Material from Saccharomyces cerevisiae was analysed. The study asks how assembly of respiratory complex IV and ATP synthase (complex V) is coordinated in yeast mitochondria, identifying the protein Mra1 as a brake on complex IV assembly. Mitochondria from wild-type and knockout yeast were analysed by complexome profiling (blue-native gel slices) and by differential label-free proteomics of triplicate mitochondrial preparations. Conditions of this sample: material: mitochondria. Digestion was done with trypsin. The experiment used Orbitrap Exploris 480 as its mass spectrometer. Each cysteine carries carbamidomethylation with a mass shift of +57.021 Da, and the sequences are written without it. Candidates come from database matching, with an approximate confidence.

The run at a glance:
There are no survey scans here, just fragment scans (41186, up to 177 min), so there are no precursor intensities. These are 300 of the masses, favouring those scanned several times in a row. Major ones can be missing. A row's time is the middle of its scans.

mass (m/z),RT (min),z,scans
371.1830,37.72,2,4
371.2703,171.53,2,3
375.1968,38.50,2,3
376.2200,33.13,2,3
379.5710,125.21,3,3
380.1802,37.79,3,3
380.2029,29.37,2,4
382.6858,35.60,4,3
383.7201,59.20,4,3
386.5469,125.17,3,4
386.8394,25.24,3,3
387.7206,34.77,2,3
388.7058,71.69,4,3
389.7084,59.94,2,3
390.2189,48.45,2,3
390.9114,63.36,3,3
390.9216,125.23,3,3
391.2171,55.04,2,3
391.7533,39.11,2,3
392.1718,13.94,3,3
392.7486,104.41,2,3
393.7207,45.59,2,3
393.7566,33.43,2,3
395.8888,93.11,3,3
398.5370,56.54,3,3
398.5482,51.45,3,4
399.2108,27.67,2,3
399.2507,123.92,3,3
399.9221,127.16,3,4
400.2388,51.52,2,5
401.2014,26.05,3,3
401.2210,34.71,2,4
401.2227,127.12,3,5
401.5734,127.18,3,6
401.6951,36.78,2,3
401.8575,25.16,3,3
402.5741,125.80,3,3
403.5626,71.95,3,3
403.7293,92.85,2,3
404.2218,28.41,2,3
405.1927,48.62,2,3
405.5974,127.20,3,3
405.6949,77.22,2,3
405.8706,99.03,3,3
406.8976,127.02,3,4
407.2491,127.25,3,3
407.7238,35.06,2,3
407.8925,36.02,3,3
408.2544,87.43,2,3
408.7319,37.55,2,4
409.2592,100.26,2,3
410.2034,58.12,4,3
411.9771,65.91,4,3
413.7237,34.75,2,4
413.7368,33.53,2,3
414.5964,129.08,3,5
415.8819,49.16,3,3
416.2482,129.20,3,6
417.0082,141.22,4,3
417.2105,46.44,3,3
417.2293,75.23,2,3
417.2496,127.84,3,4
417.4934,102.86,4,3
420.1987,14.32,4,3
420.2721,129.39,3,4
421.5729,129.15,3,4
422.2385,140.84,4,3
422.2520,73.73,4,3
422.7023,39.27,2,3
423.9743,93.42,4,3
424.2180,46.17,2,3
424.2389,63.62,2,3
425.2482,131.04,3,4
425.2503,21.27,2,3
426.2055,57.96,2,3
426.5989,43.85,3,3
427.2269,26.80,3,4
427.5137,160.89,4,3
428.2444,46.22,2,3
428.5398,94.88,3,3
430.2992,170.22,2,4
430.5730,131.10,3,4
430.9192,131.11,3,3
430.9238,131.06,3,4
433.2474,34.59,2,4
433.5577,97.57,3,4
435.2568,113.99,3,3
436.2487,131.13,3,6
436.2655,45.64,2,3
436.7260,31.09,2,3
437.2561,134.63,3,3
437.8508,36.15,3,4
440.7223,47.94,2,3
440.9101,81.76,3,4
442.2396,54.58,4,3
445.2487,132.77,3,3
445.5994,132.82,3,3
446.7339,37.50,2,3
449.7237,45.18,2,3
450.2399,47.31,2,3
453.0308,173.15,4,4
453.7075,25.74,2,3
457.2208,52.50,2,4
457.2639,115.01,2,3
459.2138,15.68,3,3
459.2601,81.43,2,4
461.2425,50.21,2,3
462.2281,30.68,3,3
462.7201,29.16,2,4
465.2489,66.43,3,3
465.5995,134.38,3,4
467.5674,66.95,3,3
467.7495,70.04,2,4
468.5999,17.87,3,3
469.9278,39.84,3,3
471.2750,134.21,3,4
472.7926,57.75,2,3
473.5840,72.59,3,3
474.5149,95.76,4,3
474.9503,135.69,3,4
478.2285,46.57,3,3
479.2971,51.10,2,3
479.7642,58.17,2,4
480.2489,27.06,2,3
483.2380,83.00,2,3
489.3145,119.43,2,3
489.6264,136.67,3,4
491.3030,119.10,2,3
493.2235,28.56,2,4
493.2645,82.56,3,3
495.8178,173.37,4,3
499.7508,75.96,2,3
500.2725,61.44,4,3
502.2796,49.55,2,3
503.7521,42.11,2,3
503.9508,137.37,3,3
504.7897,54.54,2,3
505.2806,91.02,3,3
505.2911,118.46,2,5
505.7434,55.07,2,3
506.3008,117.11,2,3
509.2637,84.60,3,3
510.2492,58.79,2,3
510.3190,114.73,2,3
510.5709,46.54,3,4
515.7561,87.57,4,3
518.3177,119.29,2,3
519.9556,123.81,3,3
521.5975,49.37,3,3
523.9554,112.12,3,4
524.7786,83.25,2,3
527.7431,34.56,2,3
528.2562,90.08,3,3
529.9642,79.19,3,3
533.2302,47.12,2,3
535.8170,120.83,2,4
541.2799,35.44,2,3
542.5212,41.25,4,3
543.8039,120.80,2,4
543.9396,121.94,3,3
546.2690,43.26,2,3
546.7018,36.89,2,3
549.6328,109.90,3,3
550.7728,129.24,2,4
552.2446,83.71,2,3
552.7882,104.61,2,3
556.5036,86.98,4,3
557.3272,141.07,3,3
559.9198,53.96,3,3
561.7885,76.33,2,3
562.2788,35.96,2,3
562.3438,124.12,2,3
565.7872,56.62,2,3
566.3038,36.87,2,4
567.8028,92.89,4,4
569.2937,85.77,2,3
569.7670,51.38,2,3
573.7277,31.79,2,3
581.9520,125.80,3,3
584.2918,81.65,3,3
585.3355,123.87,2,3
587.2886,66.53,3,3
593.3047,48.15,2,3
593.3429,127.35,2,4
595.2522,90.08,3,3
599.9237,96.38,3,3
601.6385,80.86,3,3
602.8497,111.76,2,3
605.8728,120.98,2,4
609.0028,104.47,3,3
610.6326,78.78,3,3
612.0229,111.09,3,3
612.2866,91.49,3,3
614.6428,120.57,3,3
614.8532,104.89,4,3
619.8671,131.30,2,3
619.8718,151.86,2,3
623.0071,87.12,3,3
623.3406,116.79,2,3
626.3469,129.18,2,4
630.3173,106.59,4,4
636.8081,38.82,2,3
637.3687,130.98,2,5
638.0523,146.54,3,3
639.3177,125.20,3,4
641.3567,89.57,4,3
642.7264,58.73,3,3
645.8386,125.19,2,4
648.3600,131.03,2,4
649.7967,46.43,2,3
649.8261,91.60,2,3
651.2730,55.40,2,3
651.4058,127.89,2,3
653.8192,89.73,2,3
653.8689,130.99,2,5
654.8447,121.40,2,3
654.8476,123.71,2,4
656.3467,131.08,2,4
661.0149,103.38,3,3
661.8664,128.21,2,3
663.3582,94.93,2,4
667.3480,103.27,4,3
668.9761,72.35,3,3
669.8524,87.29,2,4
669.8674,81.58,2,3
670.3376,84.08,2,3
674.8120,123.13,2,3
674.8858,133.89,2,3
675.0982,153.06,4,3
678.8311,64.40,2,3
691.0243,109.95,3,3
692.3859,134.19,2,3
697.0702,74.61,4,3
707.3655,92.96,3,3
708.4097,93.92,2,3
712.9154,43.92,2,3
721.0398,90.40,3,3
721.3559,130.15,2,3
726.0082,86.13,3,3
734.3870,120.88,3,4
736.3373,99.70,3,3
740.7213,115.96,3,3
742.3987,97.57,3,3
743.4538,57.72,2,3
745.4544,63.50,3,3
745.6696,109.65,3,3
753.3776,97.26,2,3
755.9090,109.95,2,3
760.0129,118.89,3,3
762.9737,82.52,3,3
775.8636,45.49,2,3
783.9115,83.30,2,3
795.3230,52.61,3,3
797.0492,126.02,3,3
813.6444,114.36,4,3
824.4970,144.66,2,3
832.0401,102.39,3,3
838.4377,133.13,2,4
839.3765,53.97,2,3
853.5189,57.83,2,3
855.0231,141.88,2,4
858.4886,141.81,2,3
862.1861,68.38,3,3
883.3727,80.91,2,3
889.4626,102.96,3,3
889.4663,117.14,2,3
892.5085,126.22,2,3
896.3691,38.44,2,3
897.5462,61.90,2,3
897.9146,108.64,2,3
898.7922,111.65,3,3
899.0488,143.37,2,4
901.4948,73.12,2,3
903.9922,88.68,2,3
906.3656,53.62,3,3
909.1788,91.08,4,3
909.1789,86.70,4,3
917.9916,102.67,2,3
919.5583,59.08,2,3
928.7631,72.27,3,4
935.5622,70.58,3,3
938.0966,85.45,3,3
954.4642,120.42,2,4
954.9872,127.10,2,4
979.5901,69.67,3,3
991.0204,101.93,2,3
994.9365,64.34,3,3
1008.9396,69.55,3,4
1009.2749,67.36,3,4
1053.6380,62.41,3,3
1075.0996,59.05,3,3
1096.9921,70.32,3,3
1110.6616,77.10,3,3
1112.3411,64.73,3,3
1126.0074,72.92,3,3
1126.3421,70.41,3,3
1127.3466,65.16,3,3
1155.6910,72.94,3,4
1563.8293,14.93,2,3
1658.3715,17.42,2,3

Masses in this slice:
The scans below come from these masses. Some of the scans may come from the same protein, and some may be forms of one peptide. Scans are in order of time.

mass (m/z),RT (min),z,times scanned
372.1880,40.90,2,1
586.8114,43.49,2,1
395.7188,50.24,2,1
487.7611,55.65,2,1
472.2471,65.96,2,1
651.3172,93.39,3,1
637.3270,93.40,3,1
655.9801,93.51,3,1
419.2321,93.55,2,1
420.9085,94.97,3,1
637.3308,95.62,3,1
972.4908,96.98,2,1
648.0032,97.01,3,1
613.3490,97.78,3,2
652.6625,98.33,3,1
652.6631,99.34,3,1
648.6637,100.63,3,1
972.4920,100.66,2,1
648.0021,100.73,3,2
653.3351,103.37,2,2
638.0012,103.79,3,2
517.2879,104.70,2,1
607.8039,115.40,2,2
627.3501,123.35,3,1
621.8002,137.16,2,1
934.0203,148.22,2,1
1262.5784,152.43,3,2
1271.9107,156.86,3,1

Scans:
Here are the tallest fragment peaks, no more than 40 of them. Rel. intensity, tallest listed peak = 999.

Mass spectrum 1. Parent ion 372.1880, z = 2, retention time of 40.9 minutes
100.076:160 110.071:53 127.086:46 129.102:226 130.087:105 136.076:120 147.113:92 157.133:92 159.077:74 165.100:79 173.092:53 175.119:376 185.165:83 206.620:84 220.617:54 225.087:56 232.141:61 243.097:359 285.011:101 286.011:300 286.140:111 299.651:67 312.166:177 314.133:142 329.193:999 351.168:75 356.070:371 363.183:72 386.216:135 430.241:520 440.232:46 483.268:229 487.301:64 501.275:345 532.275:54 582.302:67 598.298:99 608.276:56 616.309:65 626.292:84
Fragment assignments:
mz,ion
329.193,y3
430.241,y4
175.119,y1
243.097,b2
501.275,y5
483.268,y5-H2O
312.166,y3-NH3
100.076,a1
314.133,b3
286.140,a3
598.298,y6-H2O
206.620,y4-H2O(2+)
363.183,p-H2O(2+)
299.651,y6-H2O(2+)
616.309,y6
232.141,y2
225.087,b2-H2O
173.092,AT internal
Assignment: [Formyl]-VDATPGR
Conf.: 0.90

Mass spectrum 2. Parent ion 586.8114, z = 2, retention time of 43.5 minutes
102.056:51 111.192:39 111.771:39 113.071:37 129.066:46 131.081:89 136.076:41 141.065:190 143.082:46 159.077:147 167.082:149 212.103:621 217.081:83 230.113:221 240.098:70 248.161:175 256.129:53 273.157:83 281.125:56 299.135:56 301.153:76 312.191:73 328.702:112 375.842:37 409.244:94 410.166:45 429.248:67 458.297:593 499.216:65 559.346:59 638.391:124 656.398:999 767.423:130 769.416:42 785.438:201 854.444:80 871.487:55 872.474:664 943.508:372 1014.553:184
Fragment assignments:
mz,ion
656.398,y6
872.474,y8
212.103,b3-H2O
458.297,y4
943.508,y9
230.113,b3
785.438,y7
141.065,b2-H2O
1014.553,y10
248.161,y2
159.077,b2
767.423,y7-H2O
638.391,y6-H2O
328.702,y6(2+)
409.244,PTPI internal
131.081,a2
217.081,SE internal
273.157,a4
301.153,b4
312.191,TPI internal
499.216,b6-H2O
559.346,y5
102.056,immonium E
143.082,AA internal
Assignment: GTAASEPTPITK
Conf.: 0.99

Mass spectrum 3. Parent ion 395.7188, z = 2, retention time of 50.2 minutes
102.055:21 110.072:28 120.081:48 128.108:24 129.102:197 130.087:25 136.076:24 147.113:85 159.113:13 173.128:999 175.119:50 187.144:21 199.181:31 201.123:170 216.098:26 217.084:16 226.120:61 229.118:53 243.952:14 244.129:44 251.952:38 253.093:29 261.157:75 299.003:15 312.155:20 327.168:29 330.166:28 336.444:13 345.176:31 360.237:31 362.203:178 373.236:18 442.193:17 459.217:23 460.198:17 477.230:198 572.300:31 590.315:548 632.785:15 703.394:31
Fragment assignments:
mz,ion
173.128,a2
590.315,y5
477.230,y4
129.102,y1-H2O
362.203,y3
201.123,b2
147.113,y1
261.157,y2
229.118,LD internal
244.129,y2-NH3
572.300,y5-H2O
345.176,y3-NH3
703.394,y6
330.166,LDT internal
216.098,TN internal
130.087,y1-NH3
459.217,y4-H2O
312.155,LDT-H2O internal
460.198,y4-NH3
Assignment: SLLDTNK
Conf.: 0.99

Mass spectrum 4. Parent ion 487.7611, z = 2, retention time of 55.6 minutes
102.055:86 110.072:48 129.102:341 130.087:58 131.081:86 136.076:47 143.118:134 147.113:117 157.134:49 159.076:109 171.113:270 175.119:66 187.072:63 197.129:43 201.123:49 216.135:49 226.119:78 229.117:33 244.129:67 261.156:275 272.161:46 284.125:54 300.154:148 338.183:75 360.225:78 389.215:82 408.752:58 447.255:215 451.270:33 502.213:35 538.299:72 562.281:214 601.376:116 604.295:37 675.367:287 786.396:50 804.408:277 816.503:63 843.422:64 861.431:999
Fragment assignments:
mz,ion
861.431,y8
129.102,y1-H2O
675.367,y6
804.408,y7
261.156,y2
171.113,b2
447.255,y4
562.281,y5
300.154,b3
143.118,a2
147.113,y1
159.076,GE-CO internal
102.055,immonium E
360.225,y3
338.183,y6(2+)
244.129,y2-NH3
843.422,y8-H2O
187.072,GE internal
130.087,y1-NH3
786.396,y7-H2O
201.123,LD-CO internal
272.161,a3
229.117,LD internal
Assignment: IGELDSVNK
Conf.: 0.99

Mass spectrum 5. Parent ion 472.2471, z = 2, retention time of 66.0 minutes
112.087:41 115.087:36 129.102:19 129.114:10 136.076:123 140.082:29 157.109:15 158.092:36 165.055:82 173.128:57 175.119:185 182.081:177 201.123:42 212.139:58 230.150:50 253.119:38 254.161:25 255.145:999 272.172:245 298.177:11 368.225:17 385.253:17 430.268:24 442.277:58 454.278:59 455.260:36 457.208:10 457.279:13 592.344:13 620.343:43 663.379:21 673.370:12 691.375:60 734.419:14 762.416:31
Fragment assignments:
mz,ion
182.081,y1
136.076,immonium Y
691.375,b7
620.343,b6
253.119,y2
762.416,b8
734.419,a8
592.344,a6
457.279,b5
673.370,b7-H2O
Assignment: KAGISYAAY
Conf.: 0.99

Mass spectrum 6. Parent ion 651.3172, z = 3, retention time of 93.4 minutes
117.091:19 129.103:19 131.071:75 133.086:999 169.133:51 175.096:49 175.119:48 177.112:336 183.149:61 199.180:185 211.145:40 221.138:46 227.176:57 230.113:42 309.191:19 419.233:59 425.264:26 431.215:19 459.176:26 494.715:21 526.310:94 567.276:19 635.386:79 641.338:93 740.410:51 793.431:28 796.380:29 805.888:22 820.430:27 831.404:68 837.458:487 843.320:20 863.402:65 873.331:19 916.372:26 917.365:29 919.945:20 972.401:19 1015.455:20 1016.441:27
Fragment assignments:
mz,ion
837.458,y7
199.180,a2
526.310,y4
641.338,y5
863.402,y15(2+)
419.233,y7(2+)
227.176,b2
740.410,y6
175.119,y1
917.365,b8
820.430,y7-NH3
425.264,y3
805.888,y14(2+)
919.945,y16(2+)
Assignment: LLDTDTSM[Oxidation]VVPVDTHIR plus an aluminium ion in place of three protons (+23.958 Da), site not determined
Conf.: 0.90

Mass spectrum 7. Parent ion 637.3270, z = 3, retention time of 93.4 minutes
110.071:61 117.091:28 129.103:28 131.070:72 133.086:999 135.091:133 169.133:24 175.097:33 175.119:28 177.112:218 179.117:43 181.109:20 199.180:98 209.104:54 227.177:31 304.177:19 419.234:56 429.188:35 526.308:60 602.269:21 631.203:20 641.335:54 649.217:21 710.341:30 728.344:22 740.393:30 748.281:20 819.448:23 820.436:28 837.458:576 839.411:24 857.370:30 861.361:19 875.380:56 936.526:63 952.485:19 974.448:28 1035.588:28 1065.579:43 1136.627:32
Fragment assignments:
mz,ion
837.458,y7
199.180,a2
936.526,y8
110.071,immonium H
526.308,y4
419.234,y7(2+)
875.380,b8
641.335,y5
227.177,b2
857.370,b8-H2O
710.341,b7-H2O
820.436,y7-NH3
1035.588,y9
974.448,b9
175.119,y1
819.448,y7-H2O
728.344,b7
Assignment: LLD[Dehydrated]TDTSM[Oxidation]VVPVDTHIR
Conf.: 0.25
Not ruled out: LLDTD[Dehydrated]TSM[Oxidation]VVPVDTHIR (prob. 0.25); LLDT[Dehydrated]DTSM[Oxidation]VVPVDTHIR (prob. 0.15); LLDTDT[Dehydrated]SM[Oxidation]VVPVDTHIR (prob. 0.15)

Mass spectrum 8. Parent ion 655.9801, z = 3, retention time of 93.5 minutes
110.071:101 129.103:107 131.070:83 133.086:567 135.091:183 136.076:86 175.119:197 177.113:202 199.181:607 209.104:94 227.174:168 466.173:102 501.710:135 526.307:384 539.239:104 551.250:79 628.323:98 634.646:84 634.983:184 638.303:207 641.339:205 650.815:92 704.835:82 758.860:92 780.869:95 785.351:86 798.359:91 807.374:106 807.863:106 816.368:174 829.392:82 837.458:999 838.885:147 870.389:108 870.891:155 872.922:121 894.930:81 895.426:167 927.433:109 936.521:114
Fragment assignments:
mz,ion
837.458,y7
199.181,a2
526.307,y4
641.339,y5
175.119,y1
634.983,p-CH4SO(3+) isotope
227.174,b2
870.891,y15(2+) isotope
936.521,y8
870.389,y15(2+)
110.071,immonium H
634.646,p-CH4SO(3+)
Assignment: LLDTDTSM[Oxidation]VVPVDTHIR, carrying a calcium ion in place of two protons (+37.947 Da) at an undetermined site
Conf.: 0.40

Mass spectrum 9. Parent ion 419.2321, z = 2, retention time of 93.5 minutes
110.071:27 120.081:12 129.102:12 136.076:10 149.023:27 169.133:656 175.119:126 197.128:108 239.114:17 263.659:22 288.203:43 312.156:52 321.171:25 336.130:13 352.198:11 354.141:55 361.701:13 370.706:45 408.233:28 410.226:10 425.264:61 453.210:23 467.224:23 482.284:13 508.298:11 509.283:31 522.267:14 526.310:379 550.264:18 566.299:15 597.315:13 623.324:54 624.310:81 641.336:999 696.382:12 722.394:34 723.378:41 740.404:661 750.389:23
Relative to scan 6, this peptide measures about 1114.48 Da lighter. Recurring here: that scan's y1, y3, y4, y5 and y6.
Fragment assignments:
mz,ion
641.336,y5
740.404,y6
169.133,a2
526.310,y4
175.119,y1
197.128,b2
624.310,y5-NH3
425.264,y3
354.141,DTH internal
623.324,y5-H2O
312.156,b3
370.706,y6(2+)
288.203,y2
723.378,y6-NH3
722.394,y6-H2O
509.283,y4-NH3
408.233,y3-NH3
110.071,immonium H
321.171,y5(2+)
467.224,DTHI internal
453.210,VDTH internal
263.659,y4(2+)
550.264,b5
239.114,TH internal
522.267,a5
361.701,y6-H2O(2+)
336.130,DTH-H2O internal
352.198,THI internal
508.298,y4-H2O
410.226,p-H2O(2+)
Assignment: PVDTHIR
Conf.: 0.99

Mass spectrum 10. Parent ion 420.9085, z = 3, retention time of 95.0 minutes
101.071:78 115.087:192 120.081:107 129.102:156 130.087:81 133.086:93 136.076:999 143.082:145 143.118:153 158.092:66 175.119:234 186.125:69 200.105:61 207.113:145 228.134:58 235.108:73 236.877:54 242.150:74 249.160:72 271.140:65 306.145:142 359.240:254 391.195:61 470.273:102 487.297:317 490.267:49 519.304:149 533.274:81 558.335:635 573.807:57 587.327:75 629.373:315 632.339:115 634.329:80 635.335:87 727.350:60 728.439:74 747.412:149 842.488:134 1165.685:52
Fragment assignments:
mz,ion
136.076,immonium Y
558.335,y5
487.297,y4
629.373,y6
359.240,y3
175.119,y1
115.087,a2
143.082,b2
207.113,AY-CO internal
306.145,b3
842.488,y8
632.339,b6
470.273,y4-NH3
533.274,b5
101.071,immonium Q
242.150,VAA internal
728.439,y7
235.108,AY internal
158.092,y1-NH3
271.140,AAQ internal
200.105,AQ internal
391.195,YLN internal
228.134,LN internal
490.267,YLNV internal
Assignment: AAYLNVAAQAIR
Conf.: 0.99

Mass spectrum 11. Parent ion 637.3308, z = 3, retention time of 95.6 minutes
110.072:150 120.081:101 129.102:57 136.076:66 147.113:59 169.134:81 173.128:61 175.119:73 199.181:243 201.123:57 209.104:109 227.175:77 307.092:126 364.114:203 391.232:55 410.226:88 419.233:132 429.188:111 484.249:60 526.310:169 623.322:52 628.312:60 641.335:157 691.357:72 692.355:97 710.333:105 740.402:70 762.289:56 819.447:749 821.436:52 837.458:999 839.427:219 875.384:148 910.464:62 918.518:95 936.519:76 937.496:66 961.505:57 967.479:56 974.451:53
Fragment assignments:
mz,ion
837.458,y7
819.447,y7-H2O
199.181,a2
526.310,y4
641.335,y5
110.072,immonium H
875.384,b8
419.233,y7(2+)
710.333,b7-H2O
918.518,y8-H2O
410.226,y7-H2O(2+)
227.175,b2
936.519,y8
175.119,y1
740.402,y6
974.451,b9
623.322,y5-H2O
Assignment: LLD[Dehydrated]TDTSM[Oxidation]VVPVDTHIR
Conf.: 0.25
Not ruled out: LLDTD[Dehydrated]TSM[Oxidation]VVPVDTHIR (prob. 0.25); LLDTDT[Dehydrated]SM[Oxidation]VVPVDTHIR (prob. 0.15); LLDT[Dehydrated]DTSM[Oxidation]VVPVDTHIR (prob. 0.15)

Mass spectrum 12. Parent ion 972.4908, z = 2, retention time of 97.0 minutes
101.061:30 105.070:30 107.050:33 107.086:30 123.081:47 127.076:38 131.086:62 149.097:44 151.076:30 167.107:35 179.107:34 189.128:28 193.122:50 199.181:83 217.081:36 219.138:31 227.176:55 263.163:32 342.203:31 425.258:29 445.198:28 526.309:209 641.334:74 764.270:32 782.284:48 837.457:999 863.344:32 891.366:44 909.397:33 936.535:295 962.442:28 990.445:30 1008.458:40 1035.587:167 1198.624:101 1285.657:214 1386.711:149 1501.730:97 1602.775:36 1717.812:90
Against scan 9, the neutral mass is about 1106.52 Da heavier. Shared peaks include scan 9's y3, y4 and y5.
Fragment assignments:
mz,ion
837.457,y7
936.535,y8
1285.657,y11
526.309,y4
1035.587,y9
1386.711,y12
1198.624,y10
1501.730,y13
1717.812,y15
199.181,a2
641.334,y5
227.176,b2
891.366,b8-H2O
1008.458,b9
217.081,DT internal
1602.775,y14
909.397,b8
342.203,b3
990.445,b9-H2O
425.258,y3
Assignment: LLDTDTSM[Dioxidation]VVPVDTHIR
Conf.: 0.90

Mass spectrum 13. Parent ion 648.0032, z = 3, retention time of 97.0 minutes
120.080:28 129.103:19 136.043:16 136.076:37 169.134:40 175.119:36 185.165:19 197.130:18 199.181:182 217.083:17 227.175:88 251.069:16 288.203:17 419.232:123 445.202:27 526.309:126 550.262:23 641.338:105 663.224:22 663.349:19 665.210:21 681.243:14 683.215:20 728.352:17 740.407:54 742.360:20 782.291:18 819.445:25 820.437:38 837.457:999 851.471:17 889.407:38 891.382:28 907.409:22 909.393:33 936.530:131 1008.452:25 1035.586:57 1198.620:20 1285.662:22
Fragment assignments: nothing assigned
Assignment: unassigned

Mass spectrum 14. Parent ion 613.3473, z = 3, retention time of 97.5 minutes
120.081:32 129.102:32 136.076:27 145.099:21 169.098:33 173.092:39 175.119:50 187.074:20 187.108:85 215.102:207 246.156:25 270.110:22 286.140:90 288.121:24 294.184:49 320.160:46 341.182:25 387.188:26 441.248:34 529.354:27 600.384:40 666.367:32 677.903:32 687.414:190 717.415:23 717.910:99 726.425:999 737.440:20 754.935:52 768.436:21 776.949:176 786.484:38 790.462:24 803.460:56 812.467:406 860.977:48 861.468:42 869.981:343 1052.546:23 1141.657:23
Fragment assignments:
mz,ion
726.425,y13(2+)
812.467,y15(2+)
869.981,y16(2+)
215.102,b2
687.414,y6
776.949,y14(2+)
717.910,y13-NH3(2+)
286.140,b3
187.108,a2
803.460,y15-H2O(2+)
175.119,y1
860.977,y16-H2O(2+)
861.468,y16-NH3(2+)
600.384,y5
173.092,AT internal
786.484,y7
666.367,PGRLNQ internal
677.903,y12(2+)
387.188,b4
288.121,DAT internal
717.415,y13-H2O(2+)
1052.546,b10
270.110,DAT-H2O internal
768.436,b15(2+)
Assignment: VDATPGRLNQVSALIQR
Conf.: 0.99

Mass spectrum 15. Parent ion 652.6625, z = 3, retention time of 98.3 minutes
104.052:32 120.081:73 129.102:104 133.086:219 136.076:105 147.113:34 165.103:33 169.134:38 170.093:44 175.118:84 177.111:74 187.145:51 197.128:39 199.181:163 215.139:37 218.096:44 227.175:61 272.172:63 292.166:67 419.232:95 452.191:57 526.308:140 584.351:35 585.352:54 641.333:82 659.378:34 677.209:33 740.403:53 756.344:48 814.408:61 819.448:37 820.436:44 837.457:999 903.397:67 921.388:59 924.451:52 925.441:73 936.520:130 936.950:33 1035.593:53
Fragment assignments:
mz,ion
837.457,y7
526.308,y4
936.520,y8
419.232,y7(2+)
175.118,y1
641.333,y5
227.175,a2
921.388,b8
1035.593,y9
740.403,y6
756.344,b7-H2O
820.436,y7-NH3
197.128,VP internal
169.134,VP-CO internal
819.448,y7-H2O
104.052,immonium M
Assignment: [Formyl]-LLDTDTSM[Oxidation]VVPVDTHIR
Conf.: 0.35
Not ruled out: LLDTDTS[Formyl]M[Oxidation]VVPVDTHIR (prob. 0.20); LLDT[Formyl]DTSM[Oxidation]VVPVDTHIR (prob. 0.20); LLDTDT[Formyl]SM[Oxidation]VVPVDTHIR (prob. 0.15)

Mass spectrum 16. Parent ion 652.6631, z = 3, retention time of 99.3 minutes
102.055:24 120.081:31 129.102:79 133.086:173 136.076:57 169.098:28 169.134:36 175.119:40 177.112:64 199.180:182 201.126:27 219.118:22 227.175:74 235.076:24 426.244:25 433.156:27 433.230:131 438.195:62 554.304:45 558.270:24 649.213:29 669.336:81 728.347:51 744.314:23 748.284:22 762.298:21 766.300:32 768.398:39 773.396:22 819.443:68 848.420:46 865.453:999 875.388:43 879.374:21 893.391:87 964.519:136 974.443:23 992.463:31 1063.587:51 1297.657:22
Fragment assignments:
mz,ion
865.453,y7
199.180,a2
964.519,y8
433.230,y7(2+)
893.391,b8
669.336,y5
227.175,b2
1063.587,y9
728.347,b7-H2O
848.420,y7-NH3
554.304,y4
875.388,b8-H2O
175.119,y1
768.398,y6
992.463,b9
433.156,DTDT internal
558.270,b5
235.076,SM[Oxidation] internal
974.443,b9-H2O
1297.657,y11
Assignment: LLDTDTSM[Oxidation]VVPVDT[Formyl]HIR
Conf.: 0.85

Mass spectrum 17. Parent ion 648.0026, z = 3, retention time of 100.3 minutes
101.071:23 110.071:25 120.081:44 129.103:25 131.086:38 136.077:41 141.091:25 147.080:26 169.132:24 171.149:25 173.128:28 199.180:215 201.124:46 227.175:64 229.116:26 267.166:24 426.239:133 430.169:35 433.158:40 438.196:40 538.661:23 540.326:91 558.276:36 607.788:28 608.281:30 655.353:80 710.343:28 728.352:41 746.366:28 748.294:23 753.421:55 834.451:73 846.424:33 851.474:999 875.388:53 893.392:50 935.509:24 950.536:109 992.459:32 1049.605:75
Compared with scan 16, the neutral mass is about 13.98 Da lighter. The peaks in common include that scan's b2, b5, b8 and b9. Moved by the same mass, divided by the ion's charge: scan 16's y4 to 540.326, y5 to 655.353, y7 to 851.474, y7(2+) to 426.239, y8 to 950.536.
Fragment assignments:
mz,ion
851.474,y7
199.180,a2
426.239,y7(2+)
950.536,y8
540.326,y4
655.353,y5
1049.605,y9
834.451,y7-NH3
227.175,b2
875.388,b8-H2O
893.392,b8
201.124,LD-CO internal
728.352,b7-H2O
433.158,DTDT internal
558.276,b5
992.459,b9
229.116,LD internal
110.071,immonium H
Assignment: LLDTDTSM[Oxidation]VVPVDTHIR[Methyl]
Conf.: 0.65
Not ruled out: LLDTDTSM[Oxidation]VVPVD[Methyl]THIR (prob. 0.20)

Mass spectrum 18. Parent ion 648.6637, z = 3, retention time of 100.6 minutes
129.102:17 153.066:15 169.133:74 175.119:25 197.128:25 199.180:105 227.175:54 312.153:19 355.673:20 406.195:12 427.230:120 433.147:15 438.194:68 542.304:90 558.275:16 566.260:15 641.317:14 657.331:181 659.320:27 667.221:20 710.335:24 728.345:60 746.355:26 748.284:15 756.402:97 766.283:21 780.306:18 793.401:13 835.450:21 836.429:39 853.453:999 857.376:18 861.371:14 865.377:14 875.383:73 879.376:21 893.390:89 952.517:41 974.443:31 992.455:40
Against scan 16, the neutral mass is about 12.00 Da lighter. The peaks in common include that scan's b2, b5, b8, b9 and y1. Shifted by that mass, divided by the ion's charge: that scan's y4 to 542.304, y5 to 657.331, y6 to 756.402, y7 to 853.453, y7(2+) to 427.230.
Fragment assignments:
mz,ion
853.453,y7
657.331,y5
427.230,y7(2+)
199.180,a2
756.402,y6
542.304,y4
893.390,b8
169.133,VP-CO internal
875.383,b8-H2O
728.345,b7-H2O
227.175,b2
952.517,y8
992.455,b9
836.429,y7-NH3
974.443,b9-H2O
659.320,b6
746.355,b7
175.119,y1
197.128,VP internal
835.450,y7-H2O
312.153,PVD internal
558.275,b5
566.260,PVDTH[Oxidation] internal
641.317,b6-H2O
Assignment: LLDTDTSM[Oxidation]VVPVDTH[Oxidation]IR
Conf.: 0.70

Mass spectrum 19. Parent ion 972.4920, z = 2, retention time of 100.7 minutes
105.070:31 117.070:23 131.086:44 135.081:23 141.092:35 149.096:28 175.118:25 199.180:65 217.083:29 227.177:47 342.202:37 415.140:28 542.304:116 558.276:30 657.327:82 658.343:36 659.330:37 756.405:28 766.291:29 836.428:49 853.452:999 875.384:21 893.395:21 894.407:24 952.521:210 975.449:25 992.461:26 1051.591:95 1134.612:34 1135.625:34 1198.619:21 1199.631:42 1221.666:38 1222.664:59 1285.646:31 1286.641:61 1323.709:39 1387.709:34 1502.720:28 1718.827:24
Relative to scan 16, the neutral mass is about 12.00 Da lighter. Shared peaks include scan 16's b2, b5, b8, b9 and y1. Shifted by that mass: scan 16's y4 to 542.304, y5 to 657.327, y6 to 756.405, y7 to 853.452, y8 to 952.521.
Fragment assignments:
mz,ion
853.452,y7
952.521,y8
542.304,y4
1051.591,y9
657.327,y5
199.180,a2
836.428,y7-NH3
227.177,b2
1221.666,y11-CH4SO
659.330,b6
342.202,b3
1285.646,y11
558.276,b5
217.083,DT internal
756.405,y6
992.461,b9
175.118,y1
1198.619,y10
893.395,b8
875.384,b8-H2O
Assignment: LLDTDTSM[Oxidation]VVPVDTH[Oxidation]IR
Conf.: 0.70

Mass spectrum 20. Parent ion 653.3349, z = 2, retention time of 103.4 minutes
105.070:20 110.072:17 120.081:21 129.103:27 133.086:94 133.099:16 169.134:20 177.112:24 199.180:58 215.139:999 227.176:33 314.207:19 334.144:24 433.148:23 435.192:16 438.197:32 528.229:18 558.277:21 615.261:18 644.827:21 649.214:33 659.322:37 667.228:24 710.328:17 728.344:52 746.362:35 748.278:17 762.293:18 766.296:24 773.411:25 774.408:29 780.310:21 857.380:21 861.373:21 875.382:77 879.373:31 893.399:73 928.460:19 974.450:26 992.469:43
Compared with scan 16, the neutral mass is about 650.31 Da lighter. The peaks in common include scan 16's b2, b5, b8 and b9. Shifted by that mass: that scan's y7 to 215.139 (y2 here), y8 to 314.207 (y3 here).
Fragment assignments:
mz,ion
215.139,y2
875.382,b8-H2O
893.399,b8
199.180,a2
728.344,b7-H2O
992.469,b9
659.322,b6
746.362,b7
227.176,b2
974.450,b9-H2O
334.144,SM[Oxidation]V internal
558.277,b5
644.827,p-NH3(2+)
314.207,y3
928.460,b9-CH4SO
435.192,TSM[Oxidation]V internal
Assignment: LLDTDTSM[Oxidation]VVPV
Conf.: 0.99

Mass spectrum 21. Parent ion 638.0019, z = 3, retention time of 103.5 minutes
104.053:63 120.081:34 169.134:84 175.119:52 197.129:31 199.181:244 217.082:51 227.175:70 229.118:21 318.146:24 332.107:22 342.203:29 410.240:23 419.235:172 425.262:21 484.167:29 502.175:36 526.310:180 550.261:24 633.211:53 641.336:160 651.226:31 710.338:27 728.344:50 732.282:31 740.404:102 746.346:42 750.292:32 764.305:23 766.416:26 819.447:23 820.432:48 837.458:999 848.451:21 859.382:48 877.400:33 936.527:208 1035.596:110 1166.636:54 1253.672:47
Compared with scan 12, this peptide measures about 31.98 Da lighter. The peaks in common include scan 12's b2, b3, y3, y4, y5, y7, y8 and y9. Moved by the same mass: that scan's b8 to 877.400, y10 to 1166.636, y11 to 1253.672.
Fragment assignments:
mz,ion
837.458,y7
199.181,a2
936.527,y8
526.310,y4
419.235,y7(2+)
641.336,y5
1035.596,y9
740.404,y6
169.134,VP-CO internal
227.175,b2
104.053,immonium M
1166.636,y10
175.119,y1
217.082,DT internal
728.344,b7-H2O
859.382,b8-H2O
820.432,y7-NH3
1253.672,y11
877.400,b8
197.129,VP internal
342.203,b3
550.261,PVDTH internal
318.146,SMV internal
819.447,y7-H2O
332.107,DTD internal
425.262,y3
229.118,LD internal
Assignment: LLDTDTSMVVPVDTHIR
Conf.: 0.99

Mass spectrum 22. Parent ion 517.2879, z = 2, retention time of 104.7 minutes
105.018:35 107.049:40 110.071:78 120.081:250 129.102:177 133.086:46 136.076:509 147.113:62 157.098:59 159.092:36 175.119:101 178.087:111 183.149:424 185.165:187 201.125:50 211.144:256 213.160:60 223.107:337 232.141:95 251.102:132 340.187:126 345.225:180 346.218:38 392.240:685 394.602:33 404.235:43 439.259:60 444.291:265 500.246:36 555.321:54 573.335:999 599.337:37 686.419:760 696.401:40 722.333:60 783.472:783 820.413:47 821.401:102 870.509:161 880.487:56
Fragment assignments:
mz,ion
573.335,y5
783.472,y7
686.419,y6
392.240,y7(2+)
136.076,immonium Y
183.149,PL-CO internal
223.107,a2
444.291,y4
211.144,PL internal
185.165,VL-CO internal
345.225,y3
870.509,y8
251.102,b2
340.187,PLE internal
175.119,y1
232.141,y2
213.160,VL internal
439.259,PLEV internal
555.321,y5-H2O
Assignment: YSPLEVLGR
Conf.: 0.99

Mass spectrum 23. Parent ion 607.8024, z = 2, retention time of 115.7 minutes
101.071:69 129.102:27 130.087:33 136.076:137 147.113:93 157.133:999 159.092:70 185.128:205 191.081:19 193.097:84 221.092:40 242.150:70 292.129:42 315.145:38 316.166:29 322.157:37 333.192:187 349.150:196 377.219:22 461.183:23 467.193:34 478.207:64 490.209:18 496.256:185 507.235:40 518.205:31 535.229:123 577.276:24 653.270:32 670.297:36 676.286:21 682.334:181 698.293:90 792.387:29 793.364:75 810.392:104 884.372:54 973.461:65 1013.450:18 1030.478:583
Fragment assignments:
mz,ion
157.133,a2
1030.478,y7
185.128,b2
349.150,GYQ internal
333.192,y2
496.256,y3
682.334,y4
136.076,immonium Y
535.229,GYQW internal
810.392,y5
147.113,y1
193.097,GY-CO internal
793.364,y5-NH3
159.092,immonium W
242.150,b3
101.071,immonium Q
973.461,y6
478.207,YQW internal
292.129,YQ internal
221.092,GY internal
315.145,QW internal
130.087,y1-NH3
316.166,y2-NH3
129.102,y1-H2O
1013.450,y7-NH3
Assignment: AIGYQWYWK
Conf.: 0.99

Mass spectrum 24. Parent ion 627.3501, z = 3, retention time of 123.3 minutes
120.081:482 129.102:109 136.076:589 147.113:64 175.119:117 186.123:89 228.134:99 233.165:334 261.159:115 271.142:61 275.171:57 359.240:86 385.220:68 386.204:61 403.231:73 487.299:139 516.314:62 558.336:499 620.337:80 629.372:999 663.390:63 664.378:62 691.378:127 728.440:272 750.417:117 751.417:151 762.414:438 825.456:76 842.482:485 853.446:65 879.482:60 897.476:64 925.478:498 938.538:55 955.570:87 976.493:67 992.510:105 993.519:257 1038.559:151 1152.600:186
Against scan 10, the neutral mass is about 619.32 Da heavier. Recurring here: that scan's y1, y3, y4, y5, y6, y7 and y8. Moved by the same mass: that scan's b2 to 762.414 (b8 here), b3 to 925.478 (b9 here), b5 to 1152.600 (b11 here).
Fragment assignments:
mz,ion
629.372,y6
136.076,immonium Y
558.336,y5
925.478,b9
842.482,y8
120.081,b3-H2O(2+)
762.414,b8
728.440,y7
1152.600,b11
1038.559,b10
487.299,y4
691.378,b7
175.119,y1
228.134,LN internal
955.570,y9
359.240,y3
620.337,b6
825.456,y8-NH3
271.142,AAQ internal
938.538,y9-NH3
Assignment: KAGISYAAYLNVAAQAIR
Conf.: 0.99

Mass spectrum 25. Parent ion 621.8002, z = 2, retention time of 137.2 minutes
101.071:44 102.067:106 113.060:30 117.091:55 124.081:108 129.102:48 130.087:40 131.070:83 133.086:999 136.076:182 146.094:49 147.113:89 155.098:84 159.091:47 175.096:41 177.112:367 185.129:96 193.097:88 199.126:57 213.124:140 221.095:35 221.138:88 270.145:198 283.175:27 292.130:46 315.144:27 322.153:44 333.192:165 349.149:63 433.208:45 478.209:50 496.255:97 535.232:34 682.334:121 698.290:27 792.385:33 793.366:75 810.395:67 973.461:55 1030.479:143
Against scan 23, this peptide measures about 28.00 Da heavier. Recurring here: scan 23's y1, y2, y3, y4, y5, y6 and y7. Moved by the same mass: that scan's b2 to 213.124, b3 to 270.145.
Fragment assignments:
mz,ion
270.145,b3
136.076,immonium Y
333.192,y2
1030.479,y7
213.124,b2
682.334,y4
496.255,y3
185.129,a2
147.113,y1
793.366,y5-NH3
810.395,y5
349.149,GYQ internal
973.461,y6
478.209,YQW internal
129.102,y1-H2O
159.091,immonium W
433.208,b4
101.071,immonium Q
130.087,y1-NH3
535.232,GYQW internal
Assignment: [Formyl]-AIGYQWYWK
Conf.: 0.85

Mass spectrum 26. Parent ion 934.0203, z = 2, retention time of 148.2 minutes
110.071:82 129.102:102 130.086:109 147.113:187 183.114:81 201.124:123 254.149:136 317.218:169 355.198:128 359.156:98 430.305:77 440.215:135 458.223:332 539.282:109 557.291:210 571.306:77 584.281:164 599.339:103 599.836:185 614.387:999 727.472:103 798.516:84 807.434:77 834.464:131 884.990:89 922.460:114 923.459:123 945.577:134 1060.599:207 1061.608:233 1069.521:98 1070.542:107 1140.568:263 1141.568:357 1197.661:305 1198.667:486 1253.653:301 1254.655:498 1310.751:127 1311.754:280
Fragment assignments:
mz,ion
614.387,y6
1141.568,b11 isotope
458.223,b5
1197.661,y11
1253.653,b12
1140.568,b11
1061.608,y10 isotope
557.291,b6
1060.599,y10
147.113,y1
317.218,y3
254.149,b3-H2O
440.215,b5-H2O
945.577,y9
355.198,PSLG internal
1310.751,y12
923.459,b9 isotope
201.124,b2
922.460,b9
539.282,b6-H2O
130.086,y1-NH3
727.472,y7
599.339,y11(2+)
129.102,y1-H2O
1069.521,b10
359.156,TAAD internal
798.516,y8
110.071,immonium H
183.114,b2-H2O
807.434,b8
430.305,y4
Assignment: VTAADVIHDFAIPSLGIK
Conf.: 0.99

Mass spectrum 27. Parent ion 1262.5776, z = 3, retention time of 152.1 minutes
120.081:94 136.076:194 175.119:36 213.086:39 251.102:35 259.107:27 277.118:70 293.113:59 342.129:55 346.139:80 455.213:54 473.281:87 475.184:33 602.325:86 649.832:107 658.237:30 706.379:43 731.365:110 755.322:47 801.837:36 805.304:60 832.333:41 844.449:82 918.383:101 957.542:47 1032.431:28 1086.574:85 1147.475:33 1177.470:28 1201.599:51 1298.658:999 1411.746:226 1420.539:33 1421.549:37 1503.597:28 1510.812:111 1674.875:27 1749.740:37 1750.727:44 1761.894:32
Fragment assignments:
mz,ion
1298.658,y11
1411.746,y12
136.076,immonium Y
1510.812,y13
731.365,y6
649.832,y11(2+)
918.383,b7
120.081,immonium F
473.281,y4
602.325,y5
1086.574,y9
844.449,y7
277.118,EF internal
805.304,b6
293.113,b2
342.129,PDE internal
455.213,IPDE internal
1201.599,y10
957.542,y8
706.379,y12(2+)
213.086,PD internal
1749.740,b15
1421.549,b12 isotope
175.119,y1
251.102,YS internal
1147.475,b9
1420.539,b12
658.237,b5
1032.431,b8
1503.597,b13-H2O
259.107,EF-H2O internal
Assignment: YEYSDFINDSGETVEFESYVIPDELLEEGQLR
Conf.: 0.99

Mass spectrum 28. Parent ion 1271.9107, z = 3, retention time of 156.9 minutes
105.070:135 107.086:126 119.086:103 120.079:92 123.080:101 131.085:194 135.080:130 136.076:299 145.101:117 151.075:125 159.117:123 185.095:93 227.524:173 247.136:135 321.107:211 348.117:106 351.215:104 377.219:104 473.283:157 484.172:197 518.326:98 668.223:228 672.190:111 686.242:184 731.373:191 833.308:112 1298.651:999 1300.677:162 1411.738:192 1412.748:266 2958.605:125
Fragment assignments:
mz,ion
1298.651,y11
136.076,immonium Y
1412.748,y12 isotope
668.223,b5-H2O
321.107,b2
484.172,b3
1411.738,y12
731.373,y6
686.242,b5
473.283,y4
833.308,b6
120.079,immonium F
Assignment: [Formyl]-YEYSDFINDSGETVEFESYVIPDELLEEGQLR
Conf.: 0.40

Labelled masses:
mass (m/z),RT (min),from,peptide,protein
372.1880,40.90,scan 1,[Formyl]-VDATPGR,COX2
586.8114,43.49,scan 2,GTAASEPTPITK,ATP15
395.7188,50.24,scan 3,SLLDTNK,FMP30
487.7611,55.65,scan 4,IGELDSVNK,PET309
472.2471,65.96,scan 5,KAGISYAAY,ATP15
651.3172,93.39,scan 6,"LLDTDTSM[Oxidation]VVPVDTHIR and an aluminium ion in place of three protons (+23.958 Da), position not fixed by the fragments",COX2
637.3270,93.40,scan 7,LLD[Dehydrated]TDTSM[Oxidation]VVPVDTHIR (only a guess),"COX2, if the peptide is right"
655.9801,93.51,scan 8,"LLDTDTSM[Oxidation]VVPVDTHIR and a calcium ion in place of two protons (+37.947 Da), position not fixed by the fragments (only a guess)","COX2, if the peptide is right"
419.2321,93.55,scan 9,PVDTHIR,COX2
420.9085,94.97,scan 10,AAYLNVAAQAIR,ATP15
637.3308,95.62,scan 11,LLD[Dehydrated]TDTSM[Oxidation]VVPVDTHIR (only a guess),"COX2, if the peptide is right"
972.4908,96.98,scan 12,LLDTDTSM[Dioxidation]VVPVDTHIR,COX2
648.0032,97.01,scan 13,unknown,-
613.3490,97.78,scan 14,VDATPGRLNQVSALIQR,COX2
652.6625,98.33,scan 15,[Formyl]-LLDTDTSM[Oxidation]VVPVDTHIR (site uncertain),COX2
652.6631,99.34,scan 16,LLDTDTSM[Oxidation]VVPVDT[Formyl]HIR,COX2
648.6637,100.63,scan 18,LLDTDTSM[Oxidation]VVPVDTH[Oxidation]IR (uncertain),"COX2, if the peptide is right"
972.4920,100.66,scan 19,LLDTDTSM[Oxidation]VVPVDTH[Oxidation]IR (uncertain),"COX2, if the peptide is right"
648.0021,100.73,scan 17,LLDTDTSM[Oxidation]VVPVDTHIR[Methyl] (site uncertain),COX2
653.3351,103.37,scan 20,LLDTDTSM[Oxidation]VVPV,COX2
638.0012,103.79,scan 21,LLDTDTSMVVPVDTHIR,COX2
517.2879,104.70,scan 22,YSPLEVLGR,FMP30
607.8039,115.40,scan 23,AIGYQWYWK,COX2
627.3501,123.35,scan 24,KAGISYAAYLNVAAQAIR,ATP15
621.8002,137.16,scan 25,[Formyl]-AIGYQWYWK,COX2
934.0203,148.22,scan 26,VTAADVIHDFAIPSLGIK,COX2
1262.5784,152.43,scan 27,YEYSDFINDSGETVEFESYVIPDELLEEGQLR,COX2
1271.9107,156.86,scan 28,[Formyl]-YEYSDFINDSGETVEFESYVIPDELLEEGQLR (only a guess),"COX2, if the peptide is right"

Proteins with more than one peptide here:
- Scans 1, 6, 9, 12, 14, 15, 16, 17, 20, 21, 23, 25, 26 and 27: 8 peptides of Cytochrome c oxidase subunit 2 (COX2, P00410). These scans cover residues 119-176 and 179-213 of its 251 residues. Scans 7, 8, 11, 18, 19 and 28 may belong here too.
- Scans 2, 5, 10 and 24: 4 peptides of ATP synthase subunit epsilon, mitochondrial (ATP15, P21306). These scans cover residues 6-23 and 51-62 of its 62 residues.
- Scans 3 and 22: 2 peptides of N-acyl-phosphatidylethanolamine-hydrolyzing phospholipase D, mitochondrial (FMP30, Q02883). These scans cover residues 107-115 and 337-343 of its 468 residues.